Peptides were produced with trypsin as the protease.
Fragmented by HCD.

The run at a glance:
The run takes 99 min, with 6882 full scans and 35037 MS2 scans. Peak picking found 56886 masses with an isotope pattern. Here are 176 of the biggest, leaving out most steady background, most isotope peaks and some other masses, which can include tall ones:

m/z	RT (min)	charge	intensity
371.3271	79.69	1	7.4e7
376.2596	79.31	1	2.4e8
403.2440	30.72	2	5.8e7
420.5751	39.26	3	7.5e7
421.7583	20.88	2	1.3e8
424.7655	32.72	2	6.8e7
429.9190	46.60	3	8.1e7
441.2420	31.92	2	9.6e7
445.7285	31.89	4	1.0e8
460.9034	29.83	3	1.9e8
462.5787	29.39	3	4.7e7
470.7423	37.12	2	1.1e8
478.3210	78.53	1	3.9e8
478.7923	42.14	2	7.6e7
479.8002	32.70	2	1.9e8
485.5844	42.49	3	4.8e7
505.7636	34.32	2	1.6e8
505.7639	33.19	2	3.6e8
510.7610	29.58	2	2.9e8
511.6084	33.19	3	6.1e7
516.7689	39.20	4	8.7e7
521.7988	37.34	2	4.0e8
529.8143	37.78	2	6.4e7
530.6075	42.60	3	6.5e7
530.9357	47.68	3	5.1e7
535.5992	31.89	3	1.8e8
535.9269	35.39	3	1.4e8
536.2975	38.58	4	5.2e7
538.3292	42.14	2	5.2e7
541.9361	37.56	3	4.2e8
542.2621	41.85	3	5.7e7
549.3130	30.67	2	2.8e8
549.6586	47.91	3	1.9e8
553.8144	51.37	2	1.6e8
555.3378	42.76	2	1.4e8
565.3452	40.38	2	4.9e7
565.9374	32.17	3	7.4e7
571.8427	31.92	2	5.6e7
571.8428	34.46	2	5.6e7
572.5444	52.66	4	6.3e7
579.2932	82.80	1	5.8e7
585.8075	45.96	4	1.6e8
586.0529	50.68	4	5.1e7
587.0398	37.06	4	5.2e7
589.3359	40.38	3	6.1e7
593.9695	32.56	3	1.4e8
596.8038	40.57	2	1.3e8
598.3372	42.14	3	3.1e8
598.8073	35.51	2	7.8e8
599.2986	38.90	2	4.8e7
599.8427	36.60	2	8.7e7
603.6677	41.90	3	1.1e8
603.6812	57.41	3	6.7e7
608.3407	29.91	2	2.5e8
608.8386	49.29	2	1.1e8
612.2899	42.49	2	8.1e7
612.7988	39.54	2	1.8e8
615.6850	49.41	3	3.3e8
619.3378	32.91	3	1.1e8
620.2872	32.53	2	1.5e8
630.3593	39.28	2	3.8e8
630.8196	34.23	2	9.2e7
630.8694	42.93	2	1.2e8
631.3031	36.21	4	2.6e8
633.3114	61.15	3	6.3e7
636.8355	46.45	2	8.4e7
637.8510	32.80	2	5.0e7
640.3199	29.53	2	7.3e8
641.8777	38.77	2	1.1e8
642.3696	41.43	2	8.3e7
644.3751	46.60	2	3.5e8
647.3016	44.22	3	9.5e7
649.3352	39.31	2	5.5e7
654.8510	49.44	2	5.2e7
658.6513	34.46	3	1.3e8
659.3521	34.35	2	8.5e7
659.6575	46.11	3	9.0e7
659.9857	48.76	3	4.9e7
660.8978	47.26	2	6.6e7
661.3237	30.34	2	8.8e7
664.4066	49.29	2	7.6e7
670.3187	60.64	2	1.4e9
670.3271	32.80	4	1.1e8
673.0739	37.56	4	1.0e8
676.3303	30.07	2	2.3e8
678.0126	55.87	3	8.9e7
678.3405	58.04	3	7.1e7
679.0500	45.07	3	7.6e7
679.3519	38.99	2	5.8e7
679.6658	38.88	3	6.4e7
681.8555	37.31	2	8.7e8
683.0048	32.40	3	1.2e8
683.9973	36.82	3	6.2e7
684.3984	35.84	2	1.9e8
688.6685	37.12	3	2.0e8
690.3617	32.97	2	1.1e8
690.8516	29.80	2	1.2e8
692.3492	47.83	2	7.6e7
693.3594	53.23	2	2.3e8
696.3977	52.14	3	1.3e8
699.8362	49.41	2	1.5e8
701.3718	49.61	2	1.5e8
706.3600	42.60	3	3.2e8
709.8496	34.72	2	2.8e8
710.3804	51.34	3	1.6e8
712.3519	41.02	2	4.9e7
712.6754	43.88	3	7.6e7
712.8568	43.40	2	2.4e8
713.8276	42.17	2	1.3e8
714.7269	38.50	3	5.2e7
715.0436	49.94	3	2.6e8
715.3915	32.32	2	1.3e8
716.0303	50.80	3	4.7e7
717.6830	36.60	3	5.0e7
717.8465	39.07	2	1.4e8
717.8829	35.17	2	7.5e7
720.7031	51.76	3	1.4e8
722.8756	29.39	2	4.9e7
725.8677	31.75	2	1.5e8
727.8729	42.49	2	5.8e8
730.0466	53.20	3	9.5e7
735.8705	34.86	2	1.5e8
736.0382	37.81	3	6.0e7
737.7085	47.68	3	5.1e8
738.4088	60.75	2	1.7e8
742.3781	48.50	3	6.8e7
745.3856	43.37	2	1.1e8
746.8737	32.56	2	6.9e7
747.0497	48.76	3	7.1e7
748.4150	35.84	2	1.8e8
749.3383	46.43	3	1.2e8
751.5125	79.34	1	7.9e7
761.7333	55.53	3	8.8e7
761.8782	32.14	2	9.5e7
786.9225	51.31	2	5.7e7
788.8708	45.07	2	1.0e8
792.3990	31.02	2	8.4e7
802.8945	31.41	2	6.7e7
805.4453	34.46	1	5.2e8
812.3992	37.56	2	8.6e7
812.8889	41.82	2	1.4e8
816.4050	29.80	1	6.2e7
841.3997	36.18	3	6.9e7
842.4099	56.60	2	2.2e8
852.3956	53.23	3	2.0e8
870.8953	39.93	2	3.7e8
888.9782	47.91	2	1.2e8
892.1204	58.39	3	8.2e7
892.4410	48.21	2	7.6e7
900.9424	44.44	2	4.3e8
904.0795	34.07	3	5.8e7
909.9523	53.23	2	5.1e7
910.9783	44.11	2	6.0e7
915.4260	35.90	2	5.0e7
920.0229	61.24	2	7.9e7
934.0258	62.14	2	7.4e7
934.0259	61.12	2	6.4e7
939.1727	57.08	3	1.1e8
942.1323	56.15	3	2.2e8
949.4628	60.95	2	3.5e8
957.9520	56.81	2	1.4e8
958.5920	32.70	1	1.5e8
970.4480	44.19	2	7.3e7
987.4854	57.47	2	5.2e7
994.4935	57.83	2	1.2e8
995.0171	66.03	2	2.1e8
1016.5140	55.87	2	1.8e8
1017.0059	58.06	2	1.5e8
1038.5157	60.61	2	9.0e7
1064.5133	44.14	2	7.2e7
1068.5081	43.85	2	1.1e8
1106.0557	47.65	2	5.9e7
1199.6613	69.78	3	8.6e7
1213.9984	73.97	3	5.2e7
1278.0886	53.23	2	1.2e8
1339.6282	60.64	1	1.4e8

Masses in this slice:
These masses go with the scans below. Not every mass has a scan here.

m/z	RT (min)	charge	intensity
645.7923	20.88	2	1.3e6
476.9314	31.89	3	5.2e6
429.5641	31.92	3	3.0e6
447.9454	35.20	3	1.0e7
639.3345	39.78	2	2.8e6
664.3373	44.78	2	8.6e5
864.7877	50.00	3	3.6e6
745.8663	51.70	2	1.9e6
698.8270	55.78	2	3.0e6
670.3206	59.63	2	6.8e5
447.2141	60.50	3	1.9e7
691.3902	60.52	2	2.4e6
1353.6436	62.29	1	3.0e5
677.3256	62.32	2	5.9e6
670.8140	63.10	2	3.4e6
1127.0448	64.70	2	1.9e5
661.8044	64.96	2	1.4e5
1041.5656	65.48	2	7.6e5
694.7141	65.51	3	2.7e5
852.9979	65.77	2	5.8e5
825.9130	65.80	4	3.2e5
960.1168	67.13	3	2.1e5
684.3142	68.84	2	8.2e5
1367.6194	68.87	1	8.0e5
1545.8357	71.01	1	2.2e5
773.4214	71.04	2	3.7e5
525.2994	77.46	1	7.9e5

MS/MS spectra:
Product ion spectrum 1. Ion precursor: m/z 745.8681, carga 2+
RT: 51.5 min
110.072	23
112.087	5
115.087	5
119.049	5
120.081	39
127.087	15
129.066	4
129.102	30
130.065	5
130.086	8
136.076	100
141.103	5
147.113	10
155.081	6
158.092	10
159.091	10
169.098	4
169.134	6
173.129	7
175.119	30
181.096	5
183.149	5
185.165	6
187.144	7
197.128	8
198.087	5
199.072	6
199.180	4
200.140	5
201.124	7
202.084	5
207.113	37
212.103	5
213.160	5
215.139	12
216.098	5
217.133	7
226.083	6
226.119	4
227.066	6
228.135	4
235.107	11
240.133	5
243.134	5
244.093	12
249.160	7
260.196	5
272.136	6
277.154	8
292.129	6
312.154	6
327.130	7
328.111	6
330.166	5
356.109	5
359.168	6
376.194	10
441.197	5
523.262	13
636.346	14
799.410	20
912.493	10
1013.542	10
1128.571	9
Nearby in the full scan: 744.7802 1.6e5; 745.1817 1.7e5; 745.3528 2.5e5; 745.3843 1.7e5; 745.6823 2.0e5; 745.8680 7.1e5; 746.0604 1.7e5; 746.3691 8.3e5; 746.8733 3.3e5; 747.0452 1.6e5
Ranking:
1) AYQDTLYLFSNR: 99%
Identified fragments: [(112.087, "Imm-R-NH3"), (120.081, "Imm-F"), (136.076, "Imm-Y"), (158.092, "y1-NH3+"), (175.119, "y1+"), (187.144, "int(TL-CO)"), (197.128, "int(TL-H2O)"), (202.084, "int(SN)"), (207.113, "a2+"), (215.139, "int(TL)"), (216.098, "int(QD-CO)"), (235.107, "b2+"), (244.093, "int(QD)"), (249.160, "int(LY-CO)"), (272.136, "y2-NH3+"), (277.154, "int(LY)"), (292.129, "int(YQ)"), (312.154, "int(DTL-H2O)"), (330.166, "int(DTL)"), (359.168, "y3-NH3+"), (376.194, "y3+"), (523.262, "y4+"), (636.346, "y5+"), (799.410, "y6+"), (912.493, "y7+"), (1013.542, "y8+"), (1128.571, "y9+")]

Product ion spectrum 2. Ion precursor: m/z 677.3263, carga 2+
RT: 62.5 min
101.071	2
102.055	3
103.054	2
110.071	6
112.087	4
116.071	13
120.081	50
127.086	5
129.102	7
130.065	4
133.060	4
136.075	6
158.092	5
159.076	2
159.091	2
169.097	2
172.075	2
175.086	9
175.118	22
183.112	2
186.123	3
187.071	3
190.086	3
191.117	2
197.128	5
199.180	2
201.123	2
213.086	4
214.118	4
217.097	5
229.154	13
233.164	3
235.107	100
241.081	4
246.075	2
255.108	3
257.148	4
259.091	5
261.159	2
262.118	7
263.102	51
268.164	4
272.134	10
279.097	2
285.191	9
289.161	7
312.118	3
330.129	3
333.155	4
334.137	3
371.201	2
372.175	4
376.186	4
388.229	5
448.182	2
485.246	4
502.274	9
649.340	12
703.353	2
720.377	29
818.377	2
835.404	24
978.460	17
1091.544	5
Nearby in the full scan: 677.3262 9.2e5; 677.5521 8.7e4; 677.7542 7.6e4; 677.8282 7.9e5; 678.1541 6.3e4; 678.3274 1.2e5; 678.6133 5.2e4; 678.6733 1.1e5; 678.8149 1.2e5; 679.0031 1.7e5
Ranking:
1) DFLE(+14.02)DAFNVNR: 90%
Identified fragments: [(112.087, "Imm-R-NH3"), (120.081, "Imm-F"), (158.092, "y1-NH3+"), (159.076, "int(DA-CO)"), (175.118, "y1+"), (186.123, "int(NV-CO)"), (187.071, "int(DA)"), (214.118, "int(NV)"), (229.154, "int(LE(+14.02)-CO)"), (233.164, "int(FL-CO)"), (235.107, "a2+"), (241.081, "int(E(+14.02)D-H2O)"), (257.148, "int(LE(+14.02))"), (259.091, "int(E(+14.02)D)"), (261.159, "int(FL)"), (262.118, "int(FN)"), (263.102, "b2+"), (272.134, "y2-NH3+"), (289.161, "y2+"), (312.118, "int(E(+14.02)DA-H2O)"), (330.129, "int(E(+14.02)DA)"), (333.155, "int(AFN)"), (334.137, "int(DAF)"), (371.201, "y3-NH3+"), (372.175, "int(LE(+14.02)D)"), (376.186, "b3+"), (388.229, "y3+"), (448.182, "int(DAFN)"), (485.246, "y4-NH3+"), (502.274, "y4+"), (649.340, "y5+"), (703.353, "y6-NH3+"), (720.377, "y6+"), (818.377, "y7-NH3+"), (835.404, "y7+"), (978.460, "y8+"), (1091.544, "y9+")]

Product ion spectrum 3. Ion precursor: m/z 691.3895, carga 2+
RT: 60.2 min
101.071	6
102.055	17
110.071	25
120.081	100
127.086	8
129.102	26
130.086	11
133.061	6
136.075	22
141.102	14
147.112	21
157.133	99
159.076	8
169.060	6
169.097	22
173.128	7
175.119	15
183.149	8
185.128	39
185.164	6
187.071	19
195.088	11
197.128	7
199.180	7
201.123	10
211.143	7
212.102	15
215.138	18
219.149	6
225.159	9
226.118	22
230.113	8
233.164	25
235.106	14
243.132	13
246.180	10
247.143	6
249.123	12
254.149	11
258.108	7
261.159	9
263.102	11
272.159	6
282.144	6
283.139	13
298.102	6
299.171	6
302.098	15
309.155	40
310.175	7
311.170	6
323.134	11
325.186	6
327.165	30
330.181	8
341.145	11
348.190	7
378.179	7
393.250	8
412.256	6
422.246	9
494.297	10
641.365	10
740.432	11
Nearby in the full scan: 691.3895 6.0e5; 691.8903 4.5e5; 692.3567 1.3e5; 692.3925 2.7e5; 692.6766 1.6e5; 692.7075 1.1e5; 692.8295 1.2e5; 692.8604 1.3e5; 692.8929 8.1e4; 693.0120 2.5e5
Ranking:
1) ALEGATVVFTFVK: 99%
Identified fragments: [(102.055, "Imm-E"), (120.081, "Imm-F"), (129.102, "y1-H2O+"), (130.086, "y1-NH3+"), (147.112, "y1+"), (157.133, "a2+"), (185.128, "b2+"), (212.102, "int(GAT-H2O)"), (230.113, "int(GAT)"), (246.180, "y2+"), (254.149, "int(ATV-H2O)"), (258.108, "int(EGA)"), (272.159, "int(ATV)"), (330.181, "int(VFT-H2O)"), (348.190, "int(VFT)"), (393.250, "y3+"), (494.297, "y4+"), (641.365, "y5+"), (740.432, "y6+")]

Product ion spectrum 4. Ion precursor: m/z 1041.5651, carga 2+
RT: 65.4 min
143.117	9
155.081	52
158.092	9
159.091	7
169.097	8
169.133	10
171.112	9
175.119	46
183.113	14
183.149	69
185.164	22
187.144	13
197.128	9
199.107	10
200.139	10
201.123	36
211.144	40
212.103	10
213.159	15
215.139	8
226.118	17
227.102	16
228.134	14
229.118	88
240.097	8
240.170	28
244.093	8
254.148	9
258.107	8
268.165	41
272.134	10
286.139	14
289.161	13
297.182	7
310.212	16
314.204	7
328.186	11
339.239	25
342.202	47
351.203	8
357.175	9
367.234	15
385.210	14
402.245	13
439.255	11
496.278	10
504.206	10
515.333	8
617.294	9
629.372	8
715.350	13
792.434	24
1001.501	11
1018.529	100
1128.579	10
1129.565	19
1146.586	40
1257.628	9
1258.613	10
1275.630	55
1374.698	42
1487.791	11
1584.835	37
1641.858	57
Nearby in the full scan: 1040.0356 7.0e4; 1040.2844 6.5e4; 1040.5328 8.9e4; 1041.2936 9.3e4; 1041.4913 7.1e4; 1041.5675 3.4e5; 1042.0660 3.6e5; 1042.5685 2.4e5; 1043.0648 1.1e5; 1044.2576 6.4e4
Ranking:
1) LDLVGPIVEQPEYNLLNR: 99%
Identified fragments: [(155.081, "int(GP)"), (158.092, "y1-NH3+"), (175.119, "y1+"), (183.149, "int(PI-CO)"), (185.164, "int(LV-CO)"), (199.107, "int(PE-CO)"), (200.139, "int(NL-CO)"), (201.123, "a2+"), (211.144, "int(PI)"), (213.159, "int(LV)"), (226.118, "int(QP)"), (227.102, "int(PE)"), (228.134, "int(NL)"), (229.118, "b2+"), (240.097, "int(EQ-H2O)"), (254.148, "int(VGP)"), (258.107, "int(EQ)"), (268.165, "int(GPI)"), (272.134, "y2-NH3+"), (289.161, "y2+"), (310.212, "int(PIV)"), (314.204, "a3+"), (328.186, "int(DLV)"), (342.202, "b3+"), (357.175, "int(VEQ)"), (367.234, "int(LVGP)"), (385.210, "int(DLVG)"), (402.245, "y3+"), (439.255, "int(PIVE)"), (504.206, "int(PEYN)"), (515.333, "y4+"), (617.294, "int(PEYNL)"), (629.372, "y5+"), (792.434, "y6+"), (1001.501, "y8-NH3+"), (1018.529, "y8+"), (1128.579, "y9-H2O+"), (1129.565, "y9-NH3+"), (1146.586, "y9+"), (1257.628, "y10-H2O+"), (1258.613, "y10-NH3+"), (1275.630, "y10+"), (1374.698, "y11+"), (1487.791, "y12+"), (1584.835, "y13+"), (1641.858, "y14+")]

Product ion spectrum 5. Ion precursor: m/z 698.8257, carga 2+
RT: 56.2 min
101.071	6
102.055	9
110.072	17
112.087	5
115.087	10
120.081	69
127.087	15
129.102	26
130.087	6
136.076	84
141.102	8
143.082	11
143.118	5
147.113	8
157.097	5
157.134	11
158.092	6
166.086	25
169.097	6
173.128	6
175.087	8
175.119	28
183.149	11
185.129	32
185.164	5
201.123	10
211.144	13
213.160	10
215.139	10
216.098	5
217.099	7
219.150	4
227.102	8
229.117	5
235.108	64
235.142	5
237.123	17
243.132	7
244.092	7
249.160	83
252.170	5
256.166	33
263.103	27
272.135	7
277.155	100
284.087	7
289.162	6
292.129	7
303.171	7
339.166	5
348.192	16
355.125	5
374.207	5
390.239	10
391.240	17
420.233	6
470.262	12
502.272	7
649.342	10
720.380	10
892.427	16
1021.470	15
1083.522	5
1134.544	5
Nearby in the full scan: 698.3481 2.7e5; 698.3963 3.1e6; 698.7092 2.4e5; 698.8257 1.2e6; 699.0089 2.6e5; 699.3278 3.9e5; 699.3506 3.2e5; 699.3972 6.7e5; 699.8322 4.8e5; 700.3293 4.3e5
Compared with scan 2, the neutral mass is about 43.00 Da heavier. The peaks in common include scan 2's b2+, y1+, y2+, y4+, y5+ and y6+. Shifted by that mass: that scan's y8+ to 1021.470, y9+ to 1134.544.
Ranking:
1) DFLED(+57.02)AFNVNR: 75%
Identified fragments: [(102.055, "Imm-E"), (112.087, "Imm-R-NH3"), (120.081, "Imm-F"), (158.092, "y1-NH3+"), (175.119, "y1+"), (235.108, "a2+"), (263.103, "b2+"), (272.135, "y2-NH3+"), (289.162, "y2+"), (348.192, "a3+"), (502.272, "y4+"), (649.342, "y5+"), (720.380, "y6+"), (892.427, "y7+"), (1021.470, "y8+"), (1134.544, "y9+")]

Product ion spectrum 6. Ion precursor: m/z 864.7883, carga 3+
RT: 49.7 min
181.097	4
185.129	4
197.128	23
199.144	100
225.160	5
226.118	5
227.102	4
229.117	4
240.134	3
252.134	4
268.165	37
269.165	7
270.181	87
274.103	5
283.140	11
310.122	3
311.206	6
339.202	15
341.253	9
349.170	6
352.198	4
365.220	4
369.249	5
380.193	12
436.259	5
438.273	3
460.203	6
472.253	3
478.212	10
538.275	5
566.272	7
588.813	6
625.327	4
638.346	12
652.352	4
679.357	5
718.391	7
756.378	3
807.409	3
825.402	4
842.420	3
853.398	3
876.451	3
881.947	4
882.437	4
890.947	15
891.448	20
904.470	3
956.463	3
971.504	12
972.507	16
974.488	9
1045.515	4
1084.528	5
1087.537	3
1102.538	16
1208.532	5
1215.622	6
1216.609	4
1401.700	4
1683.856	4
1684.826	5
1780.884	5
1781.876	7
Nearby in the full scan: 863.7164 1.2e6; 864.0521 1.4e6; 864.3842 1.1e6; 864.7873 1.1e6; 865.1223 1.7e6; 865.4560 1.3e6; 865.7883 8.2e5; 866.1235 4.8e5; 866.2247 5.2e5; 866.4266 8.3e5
Ranking:
1) VVAVPVAAPPGQWIGAGGSM(+57.02)IVESDK: 35%
Identified fragments: [(199.144, "b2+"), (240.134, "int(AAP)"), (252.134, "int(PPG)"), (268.165, "int(AVP)"), (270.181, "b3+"), (283.140, "int(PGQ)"), (339.202, "int(PVAA)"), (341.253, "a4+"), (349.170, "y3+"), (369.249, "b4+"), (380.193, "int(PPGQ)"), (460.203, "y4-H2O+"), (478.212, "y4+"), (566.272, "int(PPGQW)"), (679.357, "int(PPGQWI)")]

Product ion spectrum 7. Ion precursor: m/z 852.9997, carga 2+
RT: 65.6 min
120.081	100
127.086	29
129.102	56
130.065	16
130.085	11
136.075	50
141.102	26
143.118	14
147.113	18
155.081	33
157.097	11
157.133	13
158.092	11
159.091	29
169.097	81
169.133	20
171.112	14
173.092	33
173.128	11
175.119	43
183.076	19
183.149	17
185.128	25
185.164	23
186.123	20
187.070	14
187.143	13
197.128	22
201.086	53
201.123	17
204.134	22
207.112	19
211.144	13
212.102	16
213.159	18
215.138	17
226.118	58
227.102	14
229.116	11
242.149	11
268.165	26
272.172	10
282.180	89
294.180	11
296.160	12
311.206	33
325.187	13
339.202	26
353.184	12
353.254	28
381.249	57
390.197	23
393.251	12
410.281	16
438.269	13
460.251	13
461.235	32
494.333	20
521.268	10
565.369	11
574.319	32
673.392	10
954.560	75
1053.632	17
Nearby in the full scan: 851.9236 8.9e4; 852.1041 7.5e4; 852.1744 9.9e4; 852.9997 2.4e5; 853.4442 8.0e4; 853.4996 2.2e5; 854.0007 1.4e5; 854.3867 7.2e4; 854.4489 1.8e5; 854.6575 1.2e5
Ranking:
1) EAIGPALVPALVLAGEGK: 99%
Identified fragments: [(129.102, "y1-H2O+"), (130.085, "y1-NH3+"), (147.113, "y1+"), (173.092, "a2+"), (183.076, "b2-H2O+"), (186.123, "y2-H2O+"), (201.086, "b2+"), (204.134, "y2+"), (226.118, "int(GPA)"), (242.149, "int(AIG)"), (268.165, "int(IGP)"), (282.180, "int(PAL)"), (296.160, "b3-H2O+"), (339.202, "int(AIGP)"), (353.184, "b4-H2O+"), (381.249, "int(PALV)"), (390.197, "y4+"), (461.235, "y5+"), (494.333, "int(PALVL)"), (521.268, "b6-H2O+"), (565.369, "int(PALVLA)"), (574.319, "y6+"), (673.392, "y7+"), (954.560, "y10+"), (1053.632, "y11+")]

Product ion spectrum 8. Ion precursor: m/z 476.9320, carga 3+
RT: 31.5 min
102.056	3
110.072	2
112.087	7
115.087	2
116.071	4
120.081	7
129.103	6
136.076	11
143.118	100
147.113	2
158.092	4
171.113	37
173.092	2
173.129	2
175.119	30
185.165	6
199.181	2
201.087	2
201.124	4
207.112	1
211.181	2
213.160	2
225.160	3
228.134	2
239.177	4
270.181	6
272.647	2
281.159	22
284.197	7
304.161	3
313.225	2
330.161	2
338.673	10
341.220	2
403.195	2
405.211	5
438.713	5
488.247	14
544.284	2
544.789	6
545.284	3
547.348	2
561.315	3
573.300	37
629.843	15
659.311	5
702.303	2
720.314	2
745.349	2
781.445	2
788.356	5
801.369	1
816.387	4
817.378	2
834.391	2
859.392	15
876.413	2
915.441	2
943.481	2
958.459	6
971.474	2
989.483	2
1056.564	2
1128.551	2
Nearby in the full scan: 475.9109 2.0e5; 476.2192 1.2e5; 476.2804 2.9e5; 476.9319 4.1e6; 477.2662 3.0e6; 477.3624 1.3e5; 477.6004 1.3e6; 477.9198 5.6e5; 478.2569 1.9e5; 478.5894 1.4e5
Ranking:
1) GIIGLVAEDRTER: 99%
Identified fragments: [(102.056, "Imm-E"), (112.087, "Imm-R-NH3"), (143.118, "a2+"), (158.092, "y1-NH3+"), (171.113, "b2+"), (173.092, "int(AE-CO)"), (175.119, "y1+"), (185.165, "int(LV-CO)"), (201.087, "int(AE)"), (213.160, "int(LV)"), (270.181, "int(GLV)"), (272.647, "y4-NH3++"), (281.159, "y4++"), (284.197, "b3+"), (304.161, "y2+"), (313.225, "a4+"), (330.161, "y5-NH3++"), (338.673, "y5++"), (341.220, "b4+"), (403.195, "y6++"), (405.211, "y3+"), (438.713, "y7++"), (488.247, "y8++"), (544.284, "y4-NH3+"), (544.789, "y9++"), (561.315, "y4+"), (573.300, "y10++"), (629.843, "y11++"), (659.311, "y5-NH3+"), (788.356, "y6-NH3+"), (859.392, "y7-NH3+"), (876.413, "y7+"), (958.459, "y8-NH3+")]

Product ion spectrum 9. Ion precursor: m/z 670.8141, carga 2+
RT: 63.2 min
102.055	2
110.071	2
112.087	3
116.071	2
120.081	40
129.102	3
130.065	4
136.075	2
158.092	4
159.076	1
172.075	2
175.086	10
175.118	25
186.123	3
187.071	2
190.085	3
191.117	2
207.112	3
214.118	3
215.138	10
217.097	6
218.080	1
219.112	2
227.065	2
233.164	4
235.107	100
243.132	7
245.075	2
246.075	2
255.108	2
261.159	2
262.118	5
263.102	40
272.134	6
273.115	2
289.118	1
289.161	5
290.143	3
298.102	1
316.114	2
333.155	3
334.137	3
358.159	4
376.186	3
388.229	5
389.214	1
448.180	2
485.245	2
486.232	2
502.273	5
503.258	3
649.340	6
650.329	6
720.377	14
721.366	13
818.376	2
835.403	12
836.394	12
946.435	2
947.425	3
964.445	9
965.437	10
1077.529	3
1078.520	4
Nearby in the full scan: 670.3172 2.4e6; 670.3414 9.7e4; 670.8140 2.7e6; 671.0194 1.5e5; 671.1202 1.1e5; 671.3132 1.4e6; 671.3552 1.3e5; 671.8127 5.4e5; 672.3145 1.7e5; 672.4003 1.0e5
Ranking:
1) DFLEDAFN(+0.98)VNR: 45%
2) DFLEDAFNVNR isolated at M+1: 25%
3) DFLEDAFNVN(+0.98)R: 15%
Identified fragments under the best match: [(102.055, "Imm-E"), (112.087, "Imm-R-NH3"), (120.081, "Imm-F"), (158.092, "y1-NH3+"), (159.076, "int(DA-CO)"), (175.118, "y1+"), (186.123, "int(VN-CO)"), (187.071, "int(DA)"), (191.117, "int(AF-CO)"), (214.118, "int(VN)"), (215.138, "int(LE-CO)"), (219.112, "int(AF)"), (227.065, "int(ED-H2O)"), (233.164, "int(FL-CO)"), (235.107, "a2+"), (243.132, "int(LE)"), (245.075, "int(ED)"), (261.159, "int(FL)"), (263.102, "b2+"), (272.134, "y2-NH3+"), (289.161, "y2+"), (298.102, "int(EDA-H2O)"), (316.114, "int(EDA)"), (358.159, "int(LED)"), (376.186, "b3+"), (388.229, "y3+"), (485.245, "y4-H2O+"), (486.232, "y4-NH3+"), (503.258, "y4+"), (650.329, "y5+"), (721.366, "y6+"), (818.376, "y7-H2O+"), (836.394, "y7+"), (947.425, "y8-H2O+"), (965.437, "y8+"), (1078.520, "y9+")]

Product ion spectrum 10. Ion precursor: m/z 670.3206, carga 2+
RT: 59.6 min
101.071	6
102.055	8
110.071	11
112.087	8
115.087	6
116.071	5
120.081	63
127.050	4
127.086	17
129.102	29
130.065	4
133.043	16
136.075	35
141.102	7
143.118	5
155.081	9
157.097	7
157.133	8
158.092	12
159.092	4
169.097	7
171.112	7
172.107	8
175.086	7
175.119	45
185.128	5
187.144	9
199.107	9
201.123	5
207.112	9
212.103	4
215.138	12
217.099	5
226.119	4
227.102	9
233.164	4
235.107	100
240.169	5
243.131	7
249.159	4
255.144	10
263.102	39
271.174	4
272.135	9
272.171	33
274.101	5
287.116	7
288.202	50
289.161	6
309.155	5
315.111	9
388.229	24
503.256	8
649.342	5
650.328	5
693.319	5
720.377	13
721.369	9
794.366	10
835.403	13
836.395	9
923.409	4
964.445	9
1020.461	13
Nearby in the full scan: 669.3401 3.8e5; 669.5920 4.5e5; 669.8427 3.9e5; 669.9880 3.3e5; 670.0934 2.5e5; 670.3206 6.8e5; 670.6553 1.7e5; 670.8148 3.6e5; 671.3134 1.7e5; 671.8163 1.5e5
Compared with scan 2, the neutral mass is about 14.01 Da lighter. Shared peaks include scan 2's b2+, y1+, y2+, y3+, y5+, y6+ and y7+. Moved by the same mass: scan 2's y8+ to 964.445.
Ranking:
1) DFLEDAFNVNR: 99%
Identified fragments: [(102.055, "Imm-E"), (112.087, "Imm-R-NH3"), (120.081, "Imm-F"), (158.092, "y1-NH3+"), (175.119, "y1+"), (215.138, "int(LE-CO)"), (235.107, "a2+"), (243.131, "int(LE)"), (263.102, "b2+"), (272.135, "y2-NH3+"), (289.161, "y2+"), (388.229, "y3+"), (649.342, "y5+"), (720.377, "y6+"), (835.403, "y7+"), (964.445, "y8+")]

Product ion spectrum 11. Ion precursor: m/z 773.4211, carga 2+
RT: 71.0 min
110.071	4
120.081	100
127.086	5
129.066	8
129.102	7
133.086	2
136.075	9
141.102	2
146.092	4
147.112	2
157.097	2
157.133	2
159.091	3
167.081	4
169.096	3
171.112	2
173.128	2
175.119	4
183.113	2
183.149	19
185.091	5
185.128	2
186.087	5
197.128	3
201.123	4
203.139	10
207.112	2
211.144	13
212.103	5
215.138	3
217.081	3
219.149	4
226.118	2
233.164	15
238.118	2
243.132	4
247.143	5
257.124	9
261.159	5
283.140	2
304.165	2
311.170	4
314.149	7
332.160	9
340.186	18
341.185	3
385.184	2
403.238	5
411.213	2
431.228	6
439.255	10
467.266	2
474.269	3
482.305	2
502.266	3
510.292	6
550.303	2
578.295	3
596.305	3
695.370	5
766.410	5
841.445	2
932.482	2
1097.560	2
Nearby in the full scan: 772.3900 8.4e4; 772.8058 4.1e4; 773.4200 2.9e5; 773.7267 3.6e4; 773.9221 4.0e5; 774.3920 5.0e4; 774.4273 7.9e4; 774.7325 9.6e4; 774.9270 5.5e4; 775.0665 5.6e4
Ranking:
1) AGQPIEVAPSFVFLA: 90%
Identified fragments: [(120.081, "Imm-F"), (129.066, "b2+"), (185.128, "y2-H2O+"), (203.139, "y2+"), (257.124, "b3+"), (283.140, "int(GQP)"), (314.149, "int(PSF-H2O)"), (332.160, "int(PSF)"), (340.186, "int(PIE)"), (431.228, "int(PSFV)"), (439.255, "int(PIEV)"), (510.292, "int(PIEVA)"), (578.295, "b6-H2O+"), (596.305, "b6+"), (695.370, "b7+"), (766.410, "b8+"), (932.482, "b10-H2O+"), (1097.560, "b11+")]

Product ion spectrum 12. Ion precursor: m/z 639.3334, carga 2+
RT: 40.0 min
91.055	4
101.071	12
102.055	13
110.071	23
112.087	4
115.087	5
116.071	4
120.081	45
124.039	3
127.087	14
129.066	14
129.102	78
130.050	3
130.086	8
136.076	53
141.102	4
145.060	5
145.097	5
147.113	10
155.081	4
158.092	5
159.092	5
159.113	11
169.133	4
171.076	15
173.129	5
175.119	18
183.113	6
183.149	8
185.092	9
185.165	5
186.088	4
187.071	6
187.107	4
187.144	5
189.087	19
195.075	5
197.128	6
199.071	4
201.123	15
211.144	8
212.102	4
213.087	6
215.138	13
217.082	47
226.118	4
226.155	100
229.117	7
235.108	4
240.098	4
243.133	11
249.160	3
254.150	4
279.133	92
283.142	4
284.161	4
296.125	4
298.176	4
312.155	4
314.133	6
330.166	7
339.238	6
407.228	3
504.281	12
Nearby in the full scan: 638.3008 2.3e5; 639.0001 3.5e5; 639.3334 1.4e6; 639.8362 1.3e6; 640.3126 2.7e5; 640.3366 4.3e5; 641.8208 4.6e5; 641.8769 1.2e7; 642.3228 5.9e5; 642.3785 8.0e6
Ranking:
1) TDLETTLPKPY: 98%
Identified fragments: [(102.055, "Imm-E"), (136.076, "Imm-Y"), (189.087, "a2+"), (199.071, "b2-H2O+"), (217.082, "b2+"), (279.133, "y2+"), (312.155, "b3-H2O+"), (330.166, "b3+"), (339.238, "int(LPK)"), (407.228, "y3+"), (504.281, "y4+")]

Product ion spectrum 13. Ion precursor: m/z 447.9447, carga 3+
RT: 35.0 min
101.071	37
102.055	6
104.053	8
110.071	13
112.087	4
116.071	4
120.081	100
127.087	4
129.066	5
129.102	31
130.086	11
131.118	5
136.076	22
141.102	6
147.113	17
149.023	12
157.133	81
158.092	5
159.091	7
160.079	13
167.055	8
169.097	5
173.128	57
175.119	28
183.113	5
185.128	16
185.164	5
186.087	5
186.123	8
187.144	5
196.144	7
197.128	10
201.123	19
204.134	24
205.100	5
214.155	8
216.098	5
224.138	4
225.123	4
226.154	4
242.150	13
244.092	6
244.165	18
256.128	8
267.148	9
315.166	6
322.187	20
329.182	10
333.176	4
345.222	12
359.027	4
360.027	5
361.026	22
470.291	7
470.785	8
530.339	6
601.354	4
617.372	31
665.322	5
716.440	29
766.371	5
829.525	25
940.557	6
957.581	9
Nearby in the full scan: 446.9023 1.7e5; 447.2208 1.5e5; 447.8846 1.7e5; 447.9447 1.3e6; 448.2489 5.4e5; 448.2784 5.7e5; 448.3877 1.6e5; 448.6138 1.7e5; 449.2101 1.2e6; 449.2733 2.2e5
Ranking:
1) ALSLQLVSK(+57.02)GIR: 75%
Identified fragments: [(101.071, "Imm-Q"), (112.087, "Imm-R-NH3"), (157.133, "a2+"), (158.092, "y1-NH3+"), (175.119, "y1+"), (185.128, "b2+"), (244.165, "a3+"), (329.182, "int(SLQ)"), (345.222, "y3+"), (470.291, "y8-H2O++"), (470.785, "y8-NH3++"), (530.339, "y4+"), (617.372, "y5+"), (716.440, "y6+"), (829.525, "y7+"), (940.557, "y8-NH3+"), (957.581, "y8+")]

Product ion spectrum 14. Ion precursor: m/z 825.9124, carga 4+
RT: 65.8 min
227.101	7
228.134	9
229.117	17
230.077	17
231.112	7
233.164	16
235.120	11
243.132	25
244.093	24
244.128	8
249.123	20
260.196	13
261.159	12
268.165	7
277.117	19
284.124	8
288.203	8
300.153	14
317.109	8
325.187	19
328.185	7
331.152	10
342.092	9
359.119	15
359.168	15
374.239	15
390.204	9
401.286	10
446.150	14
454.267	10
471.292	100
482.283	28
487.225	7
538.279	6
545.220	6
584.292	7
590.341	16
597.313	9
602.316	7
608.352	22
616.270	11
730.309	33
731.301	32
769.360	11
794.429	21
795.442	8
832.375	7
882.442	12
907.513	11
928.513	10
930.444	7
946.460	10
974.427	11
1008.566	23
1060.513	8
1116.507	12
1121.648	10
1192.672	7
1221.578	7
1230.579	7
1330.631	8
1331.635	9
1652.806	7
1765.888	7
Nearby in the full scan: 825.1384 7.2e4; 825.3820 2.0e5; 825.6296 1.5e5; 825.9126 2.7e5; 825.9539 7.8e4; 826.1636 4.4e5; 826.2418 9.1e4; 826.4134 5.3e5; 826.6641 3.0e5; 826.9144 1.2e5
Ranking:
1) VSDNELEFLTGSDKIDDETALTLWHPNLK: 90%
Identified fragments: [(260.196, "y2+"), (284.124, "b3-H2O+"), (317.109, "int(SDN)"), (325.187, "int(PNL)"), (359.119, "int(DNE)"), (374.239, "y3+"), (390.204, "int(LEF)"), (446.150, "int(SDNE)"), (454.267, "y7++"), (471.292, "y4+"), (538.279, "int(TLWH)"), (545.220, "b5+"), (608.352, "y5+"), (794.429, "y6+"), (907.513, "y7+"), (1008.566, "y8+"), (1121.648, "y9+"), (1192.672, "y10+"), (1652.806, "y14+"), (1765.888, "y15+")]

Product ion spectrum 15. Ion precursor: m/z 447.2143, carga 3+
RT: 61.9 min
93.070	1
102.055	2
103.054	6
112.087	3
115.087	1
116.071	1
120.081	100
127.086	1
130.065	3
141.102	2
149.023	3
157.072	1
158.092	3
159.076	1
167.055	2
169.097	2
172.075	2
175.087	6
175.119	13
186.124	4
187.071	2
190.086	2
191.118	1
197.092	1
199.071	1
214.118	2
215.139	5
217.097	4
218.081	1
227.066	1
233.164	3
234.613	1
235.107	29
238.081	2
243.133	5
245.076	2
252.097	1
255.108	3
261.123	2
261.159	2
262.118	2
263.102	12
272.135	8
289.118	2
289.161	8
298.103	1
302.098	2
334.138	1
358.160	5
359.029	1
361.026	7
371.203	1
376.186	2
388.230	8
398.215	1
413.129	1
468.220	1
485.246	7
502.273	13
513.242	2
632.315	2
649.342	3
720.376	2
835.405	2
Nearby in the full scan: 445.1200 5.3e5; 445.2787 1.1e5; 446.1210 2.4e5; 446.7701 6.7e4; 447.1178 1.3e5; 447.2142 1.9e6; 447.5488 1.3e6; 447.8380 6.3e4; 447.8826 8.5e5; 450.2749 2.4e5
The same neutral mass as scan 10, at another charge, but 2 min later. The peaks in common include that scan's b2+, y1+, y2+, y3+, y5+, y6+ and y7+.
Ranking:
1) DFLEDAFNVNR: 99%
Identified fragments: [(102.055, "Imm-E"), (112.087, "Imm-R-NH3"), (120.081, "Imm-F"), (158.092, "y1-NH3+"), (159.076, "int(DA-CO)"), (175.119, "y1+"), (186.124, "int(NV-CO)"), (187.071, "int(DA)"), (214.118, "int(NV)"), (215.139, "int(LE-CO)"), (227.066, "int(ED-H2O)"), (233.164, "int(FL-CO)"), (235.107, "a2+"), (243.133, "int(LE)"), (245.076, "int(ED)"), (261.159, "int(FL)"), (262.118, "int(FN)"), (263.102, "b2+"), (272.135, "y2-NH3+"), (289.161, "y2+"), (334.138, "int(DAF)"), (358.160, "int(LED)"), (371.203, "y3-NH3+"), (376.186, "b3+"), (388.230, "y3+"), (485.246, "y4-NH3+"), (502.273, "y4+"), (632.315, "y5-NH3+"), (649.342, "y5+"), (720.376, "y6+"), (835.405, "y7+")]

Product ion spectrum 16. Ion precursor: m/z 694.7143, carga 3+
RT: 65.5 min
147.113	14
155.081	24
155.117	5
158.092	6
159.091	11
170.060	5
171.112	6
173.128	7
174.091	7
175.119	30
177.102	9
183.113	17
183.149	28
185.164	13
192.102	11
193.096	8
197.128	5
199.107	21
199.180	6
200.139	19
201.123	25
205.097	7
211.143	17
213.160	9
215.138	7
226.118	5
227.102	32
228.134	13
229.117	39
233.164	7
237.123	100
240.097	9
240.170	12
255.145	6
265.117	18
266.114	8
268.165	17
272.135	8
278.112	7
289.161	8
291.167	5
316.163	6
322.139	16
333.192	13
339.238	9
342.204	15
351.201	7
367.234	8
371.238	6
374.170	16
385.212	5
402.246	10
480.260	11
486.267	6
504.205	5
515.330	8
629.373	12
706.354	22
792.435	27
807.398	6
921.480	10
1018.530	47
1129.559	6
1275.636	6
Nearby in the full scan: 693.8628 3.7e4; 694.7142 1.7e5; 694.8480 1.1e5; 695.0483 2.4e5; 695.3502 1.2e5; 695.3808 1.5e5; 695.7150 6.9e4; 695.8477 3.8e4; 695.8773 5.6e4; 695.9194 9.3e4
Same neutral mass as scan 4, at another charge and at about the same time. Shared peaks include that scan's y1+, y2+, y3+, y4+, y5+, y6+, y8+ and y10+.
Ranking:
1) LDLVGPIVEQPEYNLLNR: 99%
Identified fragments: [(158.092, "y1-NH3+"), (175.119, "y1+"), (201.123, "a2+"), (229.117, "b2+"), (268.165, "int(GPI)"), (272.135, "y2-NH3+"), (289.161, "y2+"), (342.204, "b3+"), (367.234, "int(LVGP)"), (402.246, "y3+"), (515.330, "y4+"), (629.373, "y5+"), (792.435, "y6+"), (921.480, "y7+"), (1018.530, "y8+"), (1129.559, "y9-NH3+"), (1275.636, "y10+")]
Apparently also in the isolation window: TYGFLTPEFWK (2+), giving y1+ 147.113, b2+ 265.117, b3+ 322.139, y2+ 333.192, y3+ 480.260, y5+ 706.354, y6+ 807.398

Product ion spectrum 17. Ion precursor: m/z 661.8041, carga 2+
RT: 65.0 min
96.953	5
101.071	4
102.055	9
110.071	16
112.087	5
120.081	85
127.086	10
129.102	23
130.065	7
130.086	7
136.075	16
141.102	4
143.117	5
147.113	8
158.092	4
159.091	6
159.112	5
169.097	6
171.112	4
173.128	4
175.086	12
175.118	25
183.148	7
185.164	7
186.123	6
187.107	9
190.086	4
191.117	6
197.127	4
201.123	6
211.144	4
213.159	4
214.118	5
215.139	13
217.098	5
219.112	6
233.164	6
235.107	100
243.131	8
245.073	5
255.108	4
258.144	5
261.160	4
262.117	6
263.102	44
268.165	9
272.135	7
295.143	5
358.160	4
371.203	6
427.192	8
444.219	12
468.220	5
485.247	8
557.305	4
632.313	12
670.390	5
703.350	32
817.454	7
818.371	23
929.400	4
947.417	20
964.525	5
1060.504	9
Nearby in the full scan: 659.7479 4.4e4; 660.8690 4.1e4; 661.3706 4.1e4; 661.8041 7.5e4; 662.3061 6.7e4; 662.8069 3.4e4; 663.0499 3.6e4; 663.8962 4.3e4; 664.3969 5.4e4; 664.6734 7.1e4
Compared with scan 15, this peptide measures about 17.03 Da lighter. Recurring here: that scan's b2+ and y1+. Moved by the same mass: that scan's y2+ to 272.135, y3+ to 371.203, y4+ to 485.247, y5+ to 632.313, y6+ to 703.350.
Ranking:
1) DFLEDAFNVN(-17.03)R: 75%
Identified fragments: [(102.055, "Imm-E"), (112.087, "Imm-R-NH3"), (120.081, "Imm-F"), (158.092, "y1-NH3+"), (175.118, "y1+"), (186.123, "int(NV-CO)"), (191.117, "int(AF-CO)"), (214.118, "int(NV)"), (215.139, "int(LE-CO)"), (219.112, "int(AF)"), (233.164, "int(FL-CO)"), (235.107, "a2+"), (243.131, "int(LE)"), (255.108, "y2-NH3+"), (261.160, "int(FL)"), (262.117, "int(FN)"), (263.102, "b2+"), (272.135, "y2+"), (358.160, "int(LED)"), (371.203, "y3+"), (468.220, "y4-NH3+"), (485.247, "y4+"), (632.313, "y5+"), (703.350, "y6+"), (818.371, "y7+"), (929.400, "y8-H2O+"), (947.417, "y8+"), (1060.504, "y9+")]

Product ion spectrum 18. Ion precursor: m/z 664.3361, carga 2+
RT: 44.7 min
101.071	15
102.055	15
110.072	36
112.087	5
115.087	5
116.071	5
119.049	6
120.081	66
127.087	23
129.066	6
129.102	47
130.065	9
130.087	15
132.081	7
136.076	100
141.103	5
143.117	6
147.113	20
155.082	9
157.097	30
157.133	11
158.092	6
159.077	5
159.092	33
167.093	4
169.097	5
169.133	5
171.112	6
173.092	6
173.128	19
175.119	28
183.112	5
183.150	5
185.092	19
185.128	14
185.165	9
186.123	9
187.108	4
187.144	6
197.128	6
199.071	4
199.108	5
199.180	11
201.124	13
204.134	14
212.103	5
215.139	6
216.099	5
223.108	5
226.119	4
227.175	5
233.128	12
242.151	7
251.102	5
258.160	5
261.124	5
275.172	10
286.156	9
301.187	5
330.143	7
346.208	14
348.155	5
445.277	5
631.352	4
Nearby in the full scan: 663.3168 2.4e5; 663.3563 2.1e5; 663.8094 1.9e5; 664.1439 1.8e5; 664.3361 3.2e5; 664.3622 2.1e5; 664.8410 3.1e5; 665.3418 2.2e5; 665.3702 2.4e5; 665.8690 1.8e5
Ranking:
1) SPYSYVWVAAGK: 99%
Identified fragments: [(129.102, "y1-H2O+"), (130.087, "y1-NH3+"), (136.076, "Imm-Y"), (147.113, "y1+"), (157.097, "a2+"), (159.092, "Imm-W"), (185.092, "b2+"), (186.123, "y2-H2O+"), (187.108, "y2-NH3+"), (204.134, "y2+"), (242.151, "int(VAA)"), (275.172, "y3+"), (330.143, "b3-H2O+"), (346.208, "y4+"), (348.155, "b3+"), (445.277, "y5+"), (631.352, "y6+")]

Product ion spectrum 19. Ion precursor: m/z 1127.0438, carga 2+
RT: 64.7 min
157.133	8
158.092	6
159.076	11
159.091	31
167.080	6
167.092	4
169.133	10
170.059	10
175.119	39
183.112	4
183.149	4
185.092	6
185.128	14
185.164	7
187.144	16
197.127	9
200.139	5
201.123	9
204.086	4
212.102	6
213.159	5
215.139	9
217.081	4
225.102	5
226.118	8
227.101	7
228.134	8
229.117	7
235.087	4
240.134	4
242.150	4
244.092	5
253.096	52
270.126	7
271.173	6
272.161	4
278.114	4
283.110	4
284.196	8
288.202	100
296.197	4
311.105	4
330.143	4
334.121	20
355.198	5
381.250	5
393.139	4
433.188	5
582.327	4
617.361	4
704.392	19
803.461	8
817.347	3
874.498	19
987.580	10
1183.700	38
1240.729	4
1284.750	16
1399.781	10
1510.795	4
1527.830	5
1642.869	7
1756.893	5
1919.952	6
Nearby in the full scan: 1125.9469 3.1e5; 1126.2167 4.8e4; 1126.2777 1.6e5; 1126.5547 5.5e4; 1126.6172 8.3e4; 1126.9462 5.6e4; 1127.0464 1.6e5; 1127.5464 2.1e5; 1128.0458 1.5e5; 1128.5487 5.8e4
Ranking:
1) WM(+15.99)YNDQDTPVIAVSLTDIR: 90%
2) W(+15.99)MYNDQDTPVIAVSLTDIR: 10%
Identified fragments under the best match: [(157.133, "int(IA-CO)"), (158.092, "y1-NH3+"), (159.091, "Imm-W"), (169.133, "int(PV-CO)"), (175.119, "y1+"), (183.112, "int(SL-H2O)"), (185.128, "int(IA)"), (185.164, "int(VI-CO)"), (187.144, "int(LT-CO)"), (197.127, "int(PV)"), (201.123, "int(SL)"), (213.159, "int(VI)"), (215.139, "int(LT)"), (217.081, "int(DT)"), (229.117, "int(DI)"), (244.092, "int(DQ)"), (271.173, "y2-NH3+"), (278.114, "int(YN)"), (283.110, "int(M(+15.99)Y-CO)"), (284.196, "int(VIA)"), (288.202, "y2+"), (311.105, "int(M(+15.99)Y)"), (334.121, "b2+"), (381.250, "int(PVIA)"), (393.139, "int(YND)"), (433.188, "b3-CH4SO+"), (617.361, "y5+"), (704.392, "y6+"), (803.461, "y7+"), (874.498, "y8+"), (987.580, "y9+"), (1183.700, "y11+"), (1284.750, "y12+"), (1399.781, "y13+"), (1510.795, "y14-NH3+"), (1527.830, "y14+"), (1642.869, "y15+"), (1756.893, "y16+"), (1919.952, "y17+")]

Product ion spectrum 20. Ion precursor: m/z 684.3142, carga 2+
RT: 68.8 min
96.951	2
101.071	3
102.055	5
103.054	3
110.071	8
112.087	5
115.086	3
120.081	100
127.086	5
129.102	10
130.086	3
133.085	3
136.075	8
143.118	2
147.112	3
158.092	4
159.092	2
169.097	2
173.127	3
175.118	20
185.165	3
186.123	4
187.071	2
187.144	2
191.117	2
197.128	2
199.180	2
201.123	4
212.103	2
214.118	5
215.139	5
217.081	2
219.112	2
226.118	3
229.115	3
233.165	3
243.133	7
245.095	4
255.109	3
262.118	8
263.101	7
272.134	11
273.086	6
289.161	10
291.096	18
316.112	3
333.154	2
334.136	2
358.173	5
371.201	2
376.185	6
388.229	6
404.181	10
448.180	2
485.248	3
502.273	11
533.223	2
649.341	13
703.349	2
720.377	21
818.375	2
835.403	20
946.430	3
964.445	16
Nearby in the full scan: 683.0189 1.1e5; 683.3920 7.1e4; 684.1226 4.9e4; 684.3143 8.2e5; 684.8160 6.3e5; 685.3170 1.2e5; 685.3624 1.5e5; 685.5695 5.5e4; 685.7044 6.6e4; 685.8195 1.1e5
Against scan 10, the neutral mass is about 27.99 Da heavier. Recurring here: that scan's y1+, y2+, y3+, y5+, y6+, y7+ and y8+. Moved by the same mass: that scan's b2+ to 291.096.
Ranking:
1) (+27.99)-DFLEDAFNVNR: 85%
Identified fragments: [(102.055, "Imm-E"), (112.087, "Imm-R-NH3"), (120.081, "Imm-F"), (158.092, "y1-NH3+"), (175.118, "y1+"), (186.123, "int(NV-CO)"), (187.071, "int(DA)"), (191.117, "int(AF-CO)"), (214.118, "int(NV)"), (215.139, "int(LE-CO)"), (219.112, "int(AF)"), (243.133, "int(LE)"), (262.118, "int(FN)"), (263.101, "a2+"), (272.134, "y2-NH3+"), (273.086, "b2-H2O+"), (289.161, "y2+"), (291.096, "b2+"), (316.112, "int(EDA)"), (333.154, "int(AFN)"), (334.136, "int(DAF)"), (371.201, "y3-NH3+"), (376.185, "a3+"), (388.229, "y3+"), (404.181, "b3+"), (448.180, "int(DAFN)"), (485.248, "y4-NH3+"), (502.273, "y4+"), (533.223, "b4+"), (649.341, "y5+"), (703.349, "y6-NH3+"), (720.377, "y6+"), (818.375, "y7-NH3+"), (835.403, "y7+"), (946.430, "y8-H2O+"), (964.445, "y8+")]

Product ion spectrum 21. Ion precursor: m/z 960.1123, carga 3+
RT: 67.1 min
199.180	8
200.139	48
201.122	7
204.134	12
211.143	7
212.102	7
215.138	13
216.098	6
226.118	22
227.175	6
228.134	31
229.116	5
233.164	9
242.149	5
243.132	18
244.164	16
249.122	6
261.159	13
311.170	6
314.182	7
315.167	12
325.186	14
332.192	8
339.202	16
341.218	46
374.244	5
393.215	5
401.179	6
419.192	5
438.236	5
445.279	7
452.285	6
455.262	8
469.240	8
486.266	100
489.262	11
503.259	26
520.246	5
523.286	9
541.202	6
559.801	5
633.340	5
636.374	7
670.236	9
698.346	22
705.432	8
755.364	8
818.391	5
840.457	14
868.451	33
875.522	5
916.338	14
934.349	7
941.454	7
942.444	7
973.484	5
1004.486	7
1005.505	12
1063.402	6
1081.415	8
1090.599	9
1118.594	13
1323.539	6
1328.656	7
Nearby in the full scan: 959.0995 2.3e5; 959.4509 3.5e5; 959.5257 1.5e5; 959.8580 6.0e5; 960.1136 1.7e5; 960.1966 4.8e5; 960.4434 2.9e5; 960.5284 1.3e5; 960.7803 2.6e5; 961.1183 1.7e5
Ranking:
1) SNHSDEYTFLELNPVQWTFDNPPK: 90%
Identified fragments: [(228.134, "y4++"), (244.164, "y2+"), (311.170, "int(NPV)"), (325.186, "int(LNP)"), (341.218, "y3+"), (438.236, "y4-NH3+"), (455.262, "y4+"), (541.202, "b5+"), (670.236, "b6+"), (818.391, "y7+"), (916.338, "b8-H2O+"), (934.349, "b8+"), (1004.486, "y8+"), (1063.402, "b9-H2O+"), (1081.415, "b9+"), (1323.539, "b11+"), (1328.656, "y11+")]

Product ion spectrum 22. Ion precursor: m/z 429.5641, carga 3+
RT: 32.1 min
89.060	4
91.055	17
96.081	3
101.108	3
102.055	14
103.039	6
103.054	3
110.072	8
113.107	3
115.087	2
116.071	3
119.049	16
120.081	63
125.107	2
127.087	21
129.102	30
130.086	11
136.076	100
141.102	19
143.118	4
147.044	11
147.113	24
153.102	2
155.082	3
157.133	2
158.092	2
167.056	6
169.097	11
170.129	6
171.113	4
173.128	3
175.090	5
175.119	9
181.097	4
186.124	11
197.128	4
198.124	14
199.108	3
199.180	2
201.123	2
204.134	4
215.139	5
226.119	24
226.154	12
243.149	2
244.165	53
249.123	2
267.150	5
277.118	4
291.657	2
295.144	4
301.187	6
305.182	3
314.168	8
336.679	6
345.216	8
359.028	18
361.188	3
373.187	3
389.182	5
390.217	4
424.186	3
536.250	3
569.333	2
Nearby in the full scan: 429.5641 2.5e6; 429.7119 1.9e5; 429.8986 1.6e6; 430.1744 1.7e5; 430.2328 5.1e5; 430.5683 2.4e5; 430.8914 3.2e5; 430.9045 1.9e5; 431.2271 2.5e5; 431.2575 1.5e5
Ranking:
1) YGK(+57.02)FFEITPK: 25%
2) (+57.02)-YGKFFEITPK: 15%
Identified fragments under the best match: [(101.108, "Imm-K"), (102.055, "Imm-E"), (120.081, "Imm-F"), (129.102, "y1-H2O+"), (130.086, "y1-NH3+"), (136.076, "Imm-Y"), (147.113, "y1+"), (171.113, "int(TP-CO)"), (181.097, "int(TP-H2O)"), (197.128, "int(IT-H2O)"), (199.108, "int(TP)"), (215.139, "int(IT)"), (226.154, "y2-H2O+"), (244.165, "y2+"), (249.123, "int(FE-CO)"), (267.150, "int(FF-CO)"), (277.118, "int(FE)"), (295.144, "int(FF)"), (345.216, "y3+"), (389.182, "b3-NH3+"), (390.217, "int(GK(+57.02)F)"), (424.186, "int(FFE)"), (536.250, "b4-NH3+"), (569.333, "y5-H2O+")]

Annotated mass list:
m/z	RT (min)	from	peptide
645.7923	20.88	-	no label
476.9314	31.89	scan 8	GIIGLVAEDRTER
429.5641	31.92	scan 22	YGK(+57.02)FFEITPK (only a guess)
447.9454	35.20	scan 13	ALSLQLVSK(+57.02)GIR (uncertain)
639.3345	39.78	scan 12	TDLETTLPKPY
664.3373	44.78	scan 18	SPYSYVWVAAGK
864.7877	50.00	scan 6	VVAVPVAAPPGQWIGAGGSM(+57.02)IVESDK (only a guess)
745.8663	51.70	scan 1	AYQDTLYLFSNR
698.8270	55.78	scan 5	DFLED(+57.02)AFNVNR (uncertain)
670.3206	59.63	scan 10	DFLEDAFNVNR
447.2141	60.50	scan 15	DFLEDAFNVNR
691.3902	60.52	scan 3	ALEGATVVFTFVK
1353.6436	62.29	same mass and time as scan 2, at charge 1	DFLE(+14.02)DAFNVNR
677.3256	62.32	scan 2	DFLE(+14.02)DAFNVNR
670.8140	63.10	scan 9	DFLEDAFN(+0.98)VNR (modification uncertain)
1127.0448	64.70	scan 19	WM(+15.99)YNDQDTPVIAVSLTDIR (site uncertain)
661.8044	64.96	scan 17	DFLEDAFNVN(-17.03)R (uncertain)
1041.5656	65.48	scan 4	LDLVGPIVEQPEYNLLNR
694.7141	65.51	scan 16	LDLVGPIVEQPEYNLLNR
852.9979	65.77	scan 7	EAIGPALVPALVLAGEGK
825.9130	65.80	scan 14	VSDNELEFLTGSDKIDDETALTLWHPNLK
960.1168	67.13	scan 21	SNHSDEYTFLELNPVQWTFDNPPK
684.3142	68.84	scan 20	(+27.99)-DFLEDAFNVNR
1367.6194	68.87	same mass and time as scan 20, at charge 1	(+27.99)-DFLEDAFNVNR
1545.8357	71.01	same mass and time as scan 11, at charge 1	AGQPIEVAPSFVFLA
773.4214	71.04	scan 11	AGQPIEVAPSFVFLA
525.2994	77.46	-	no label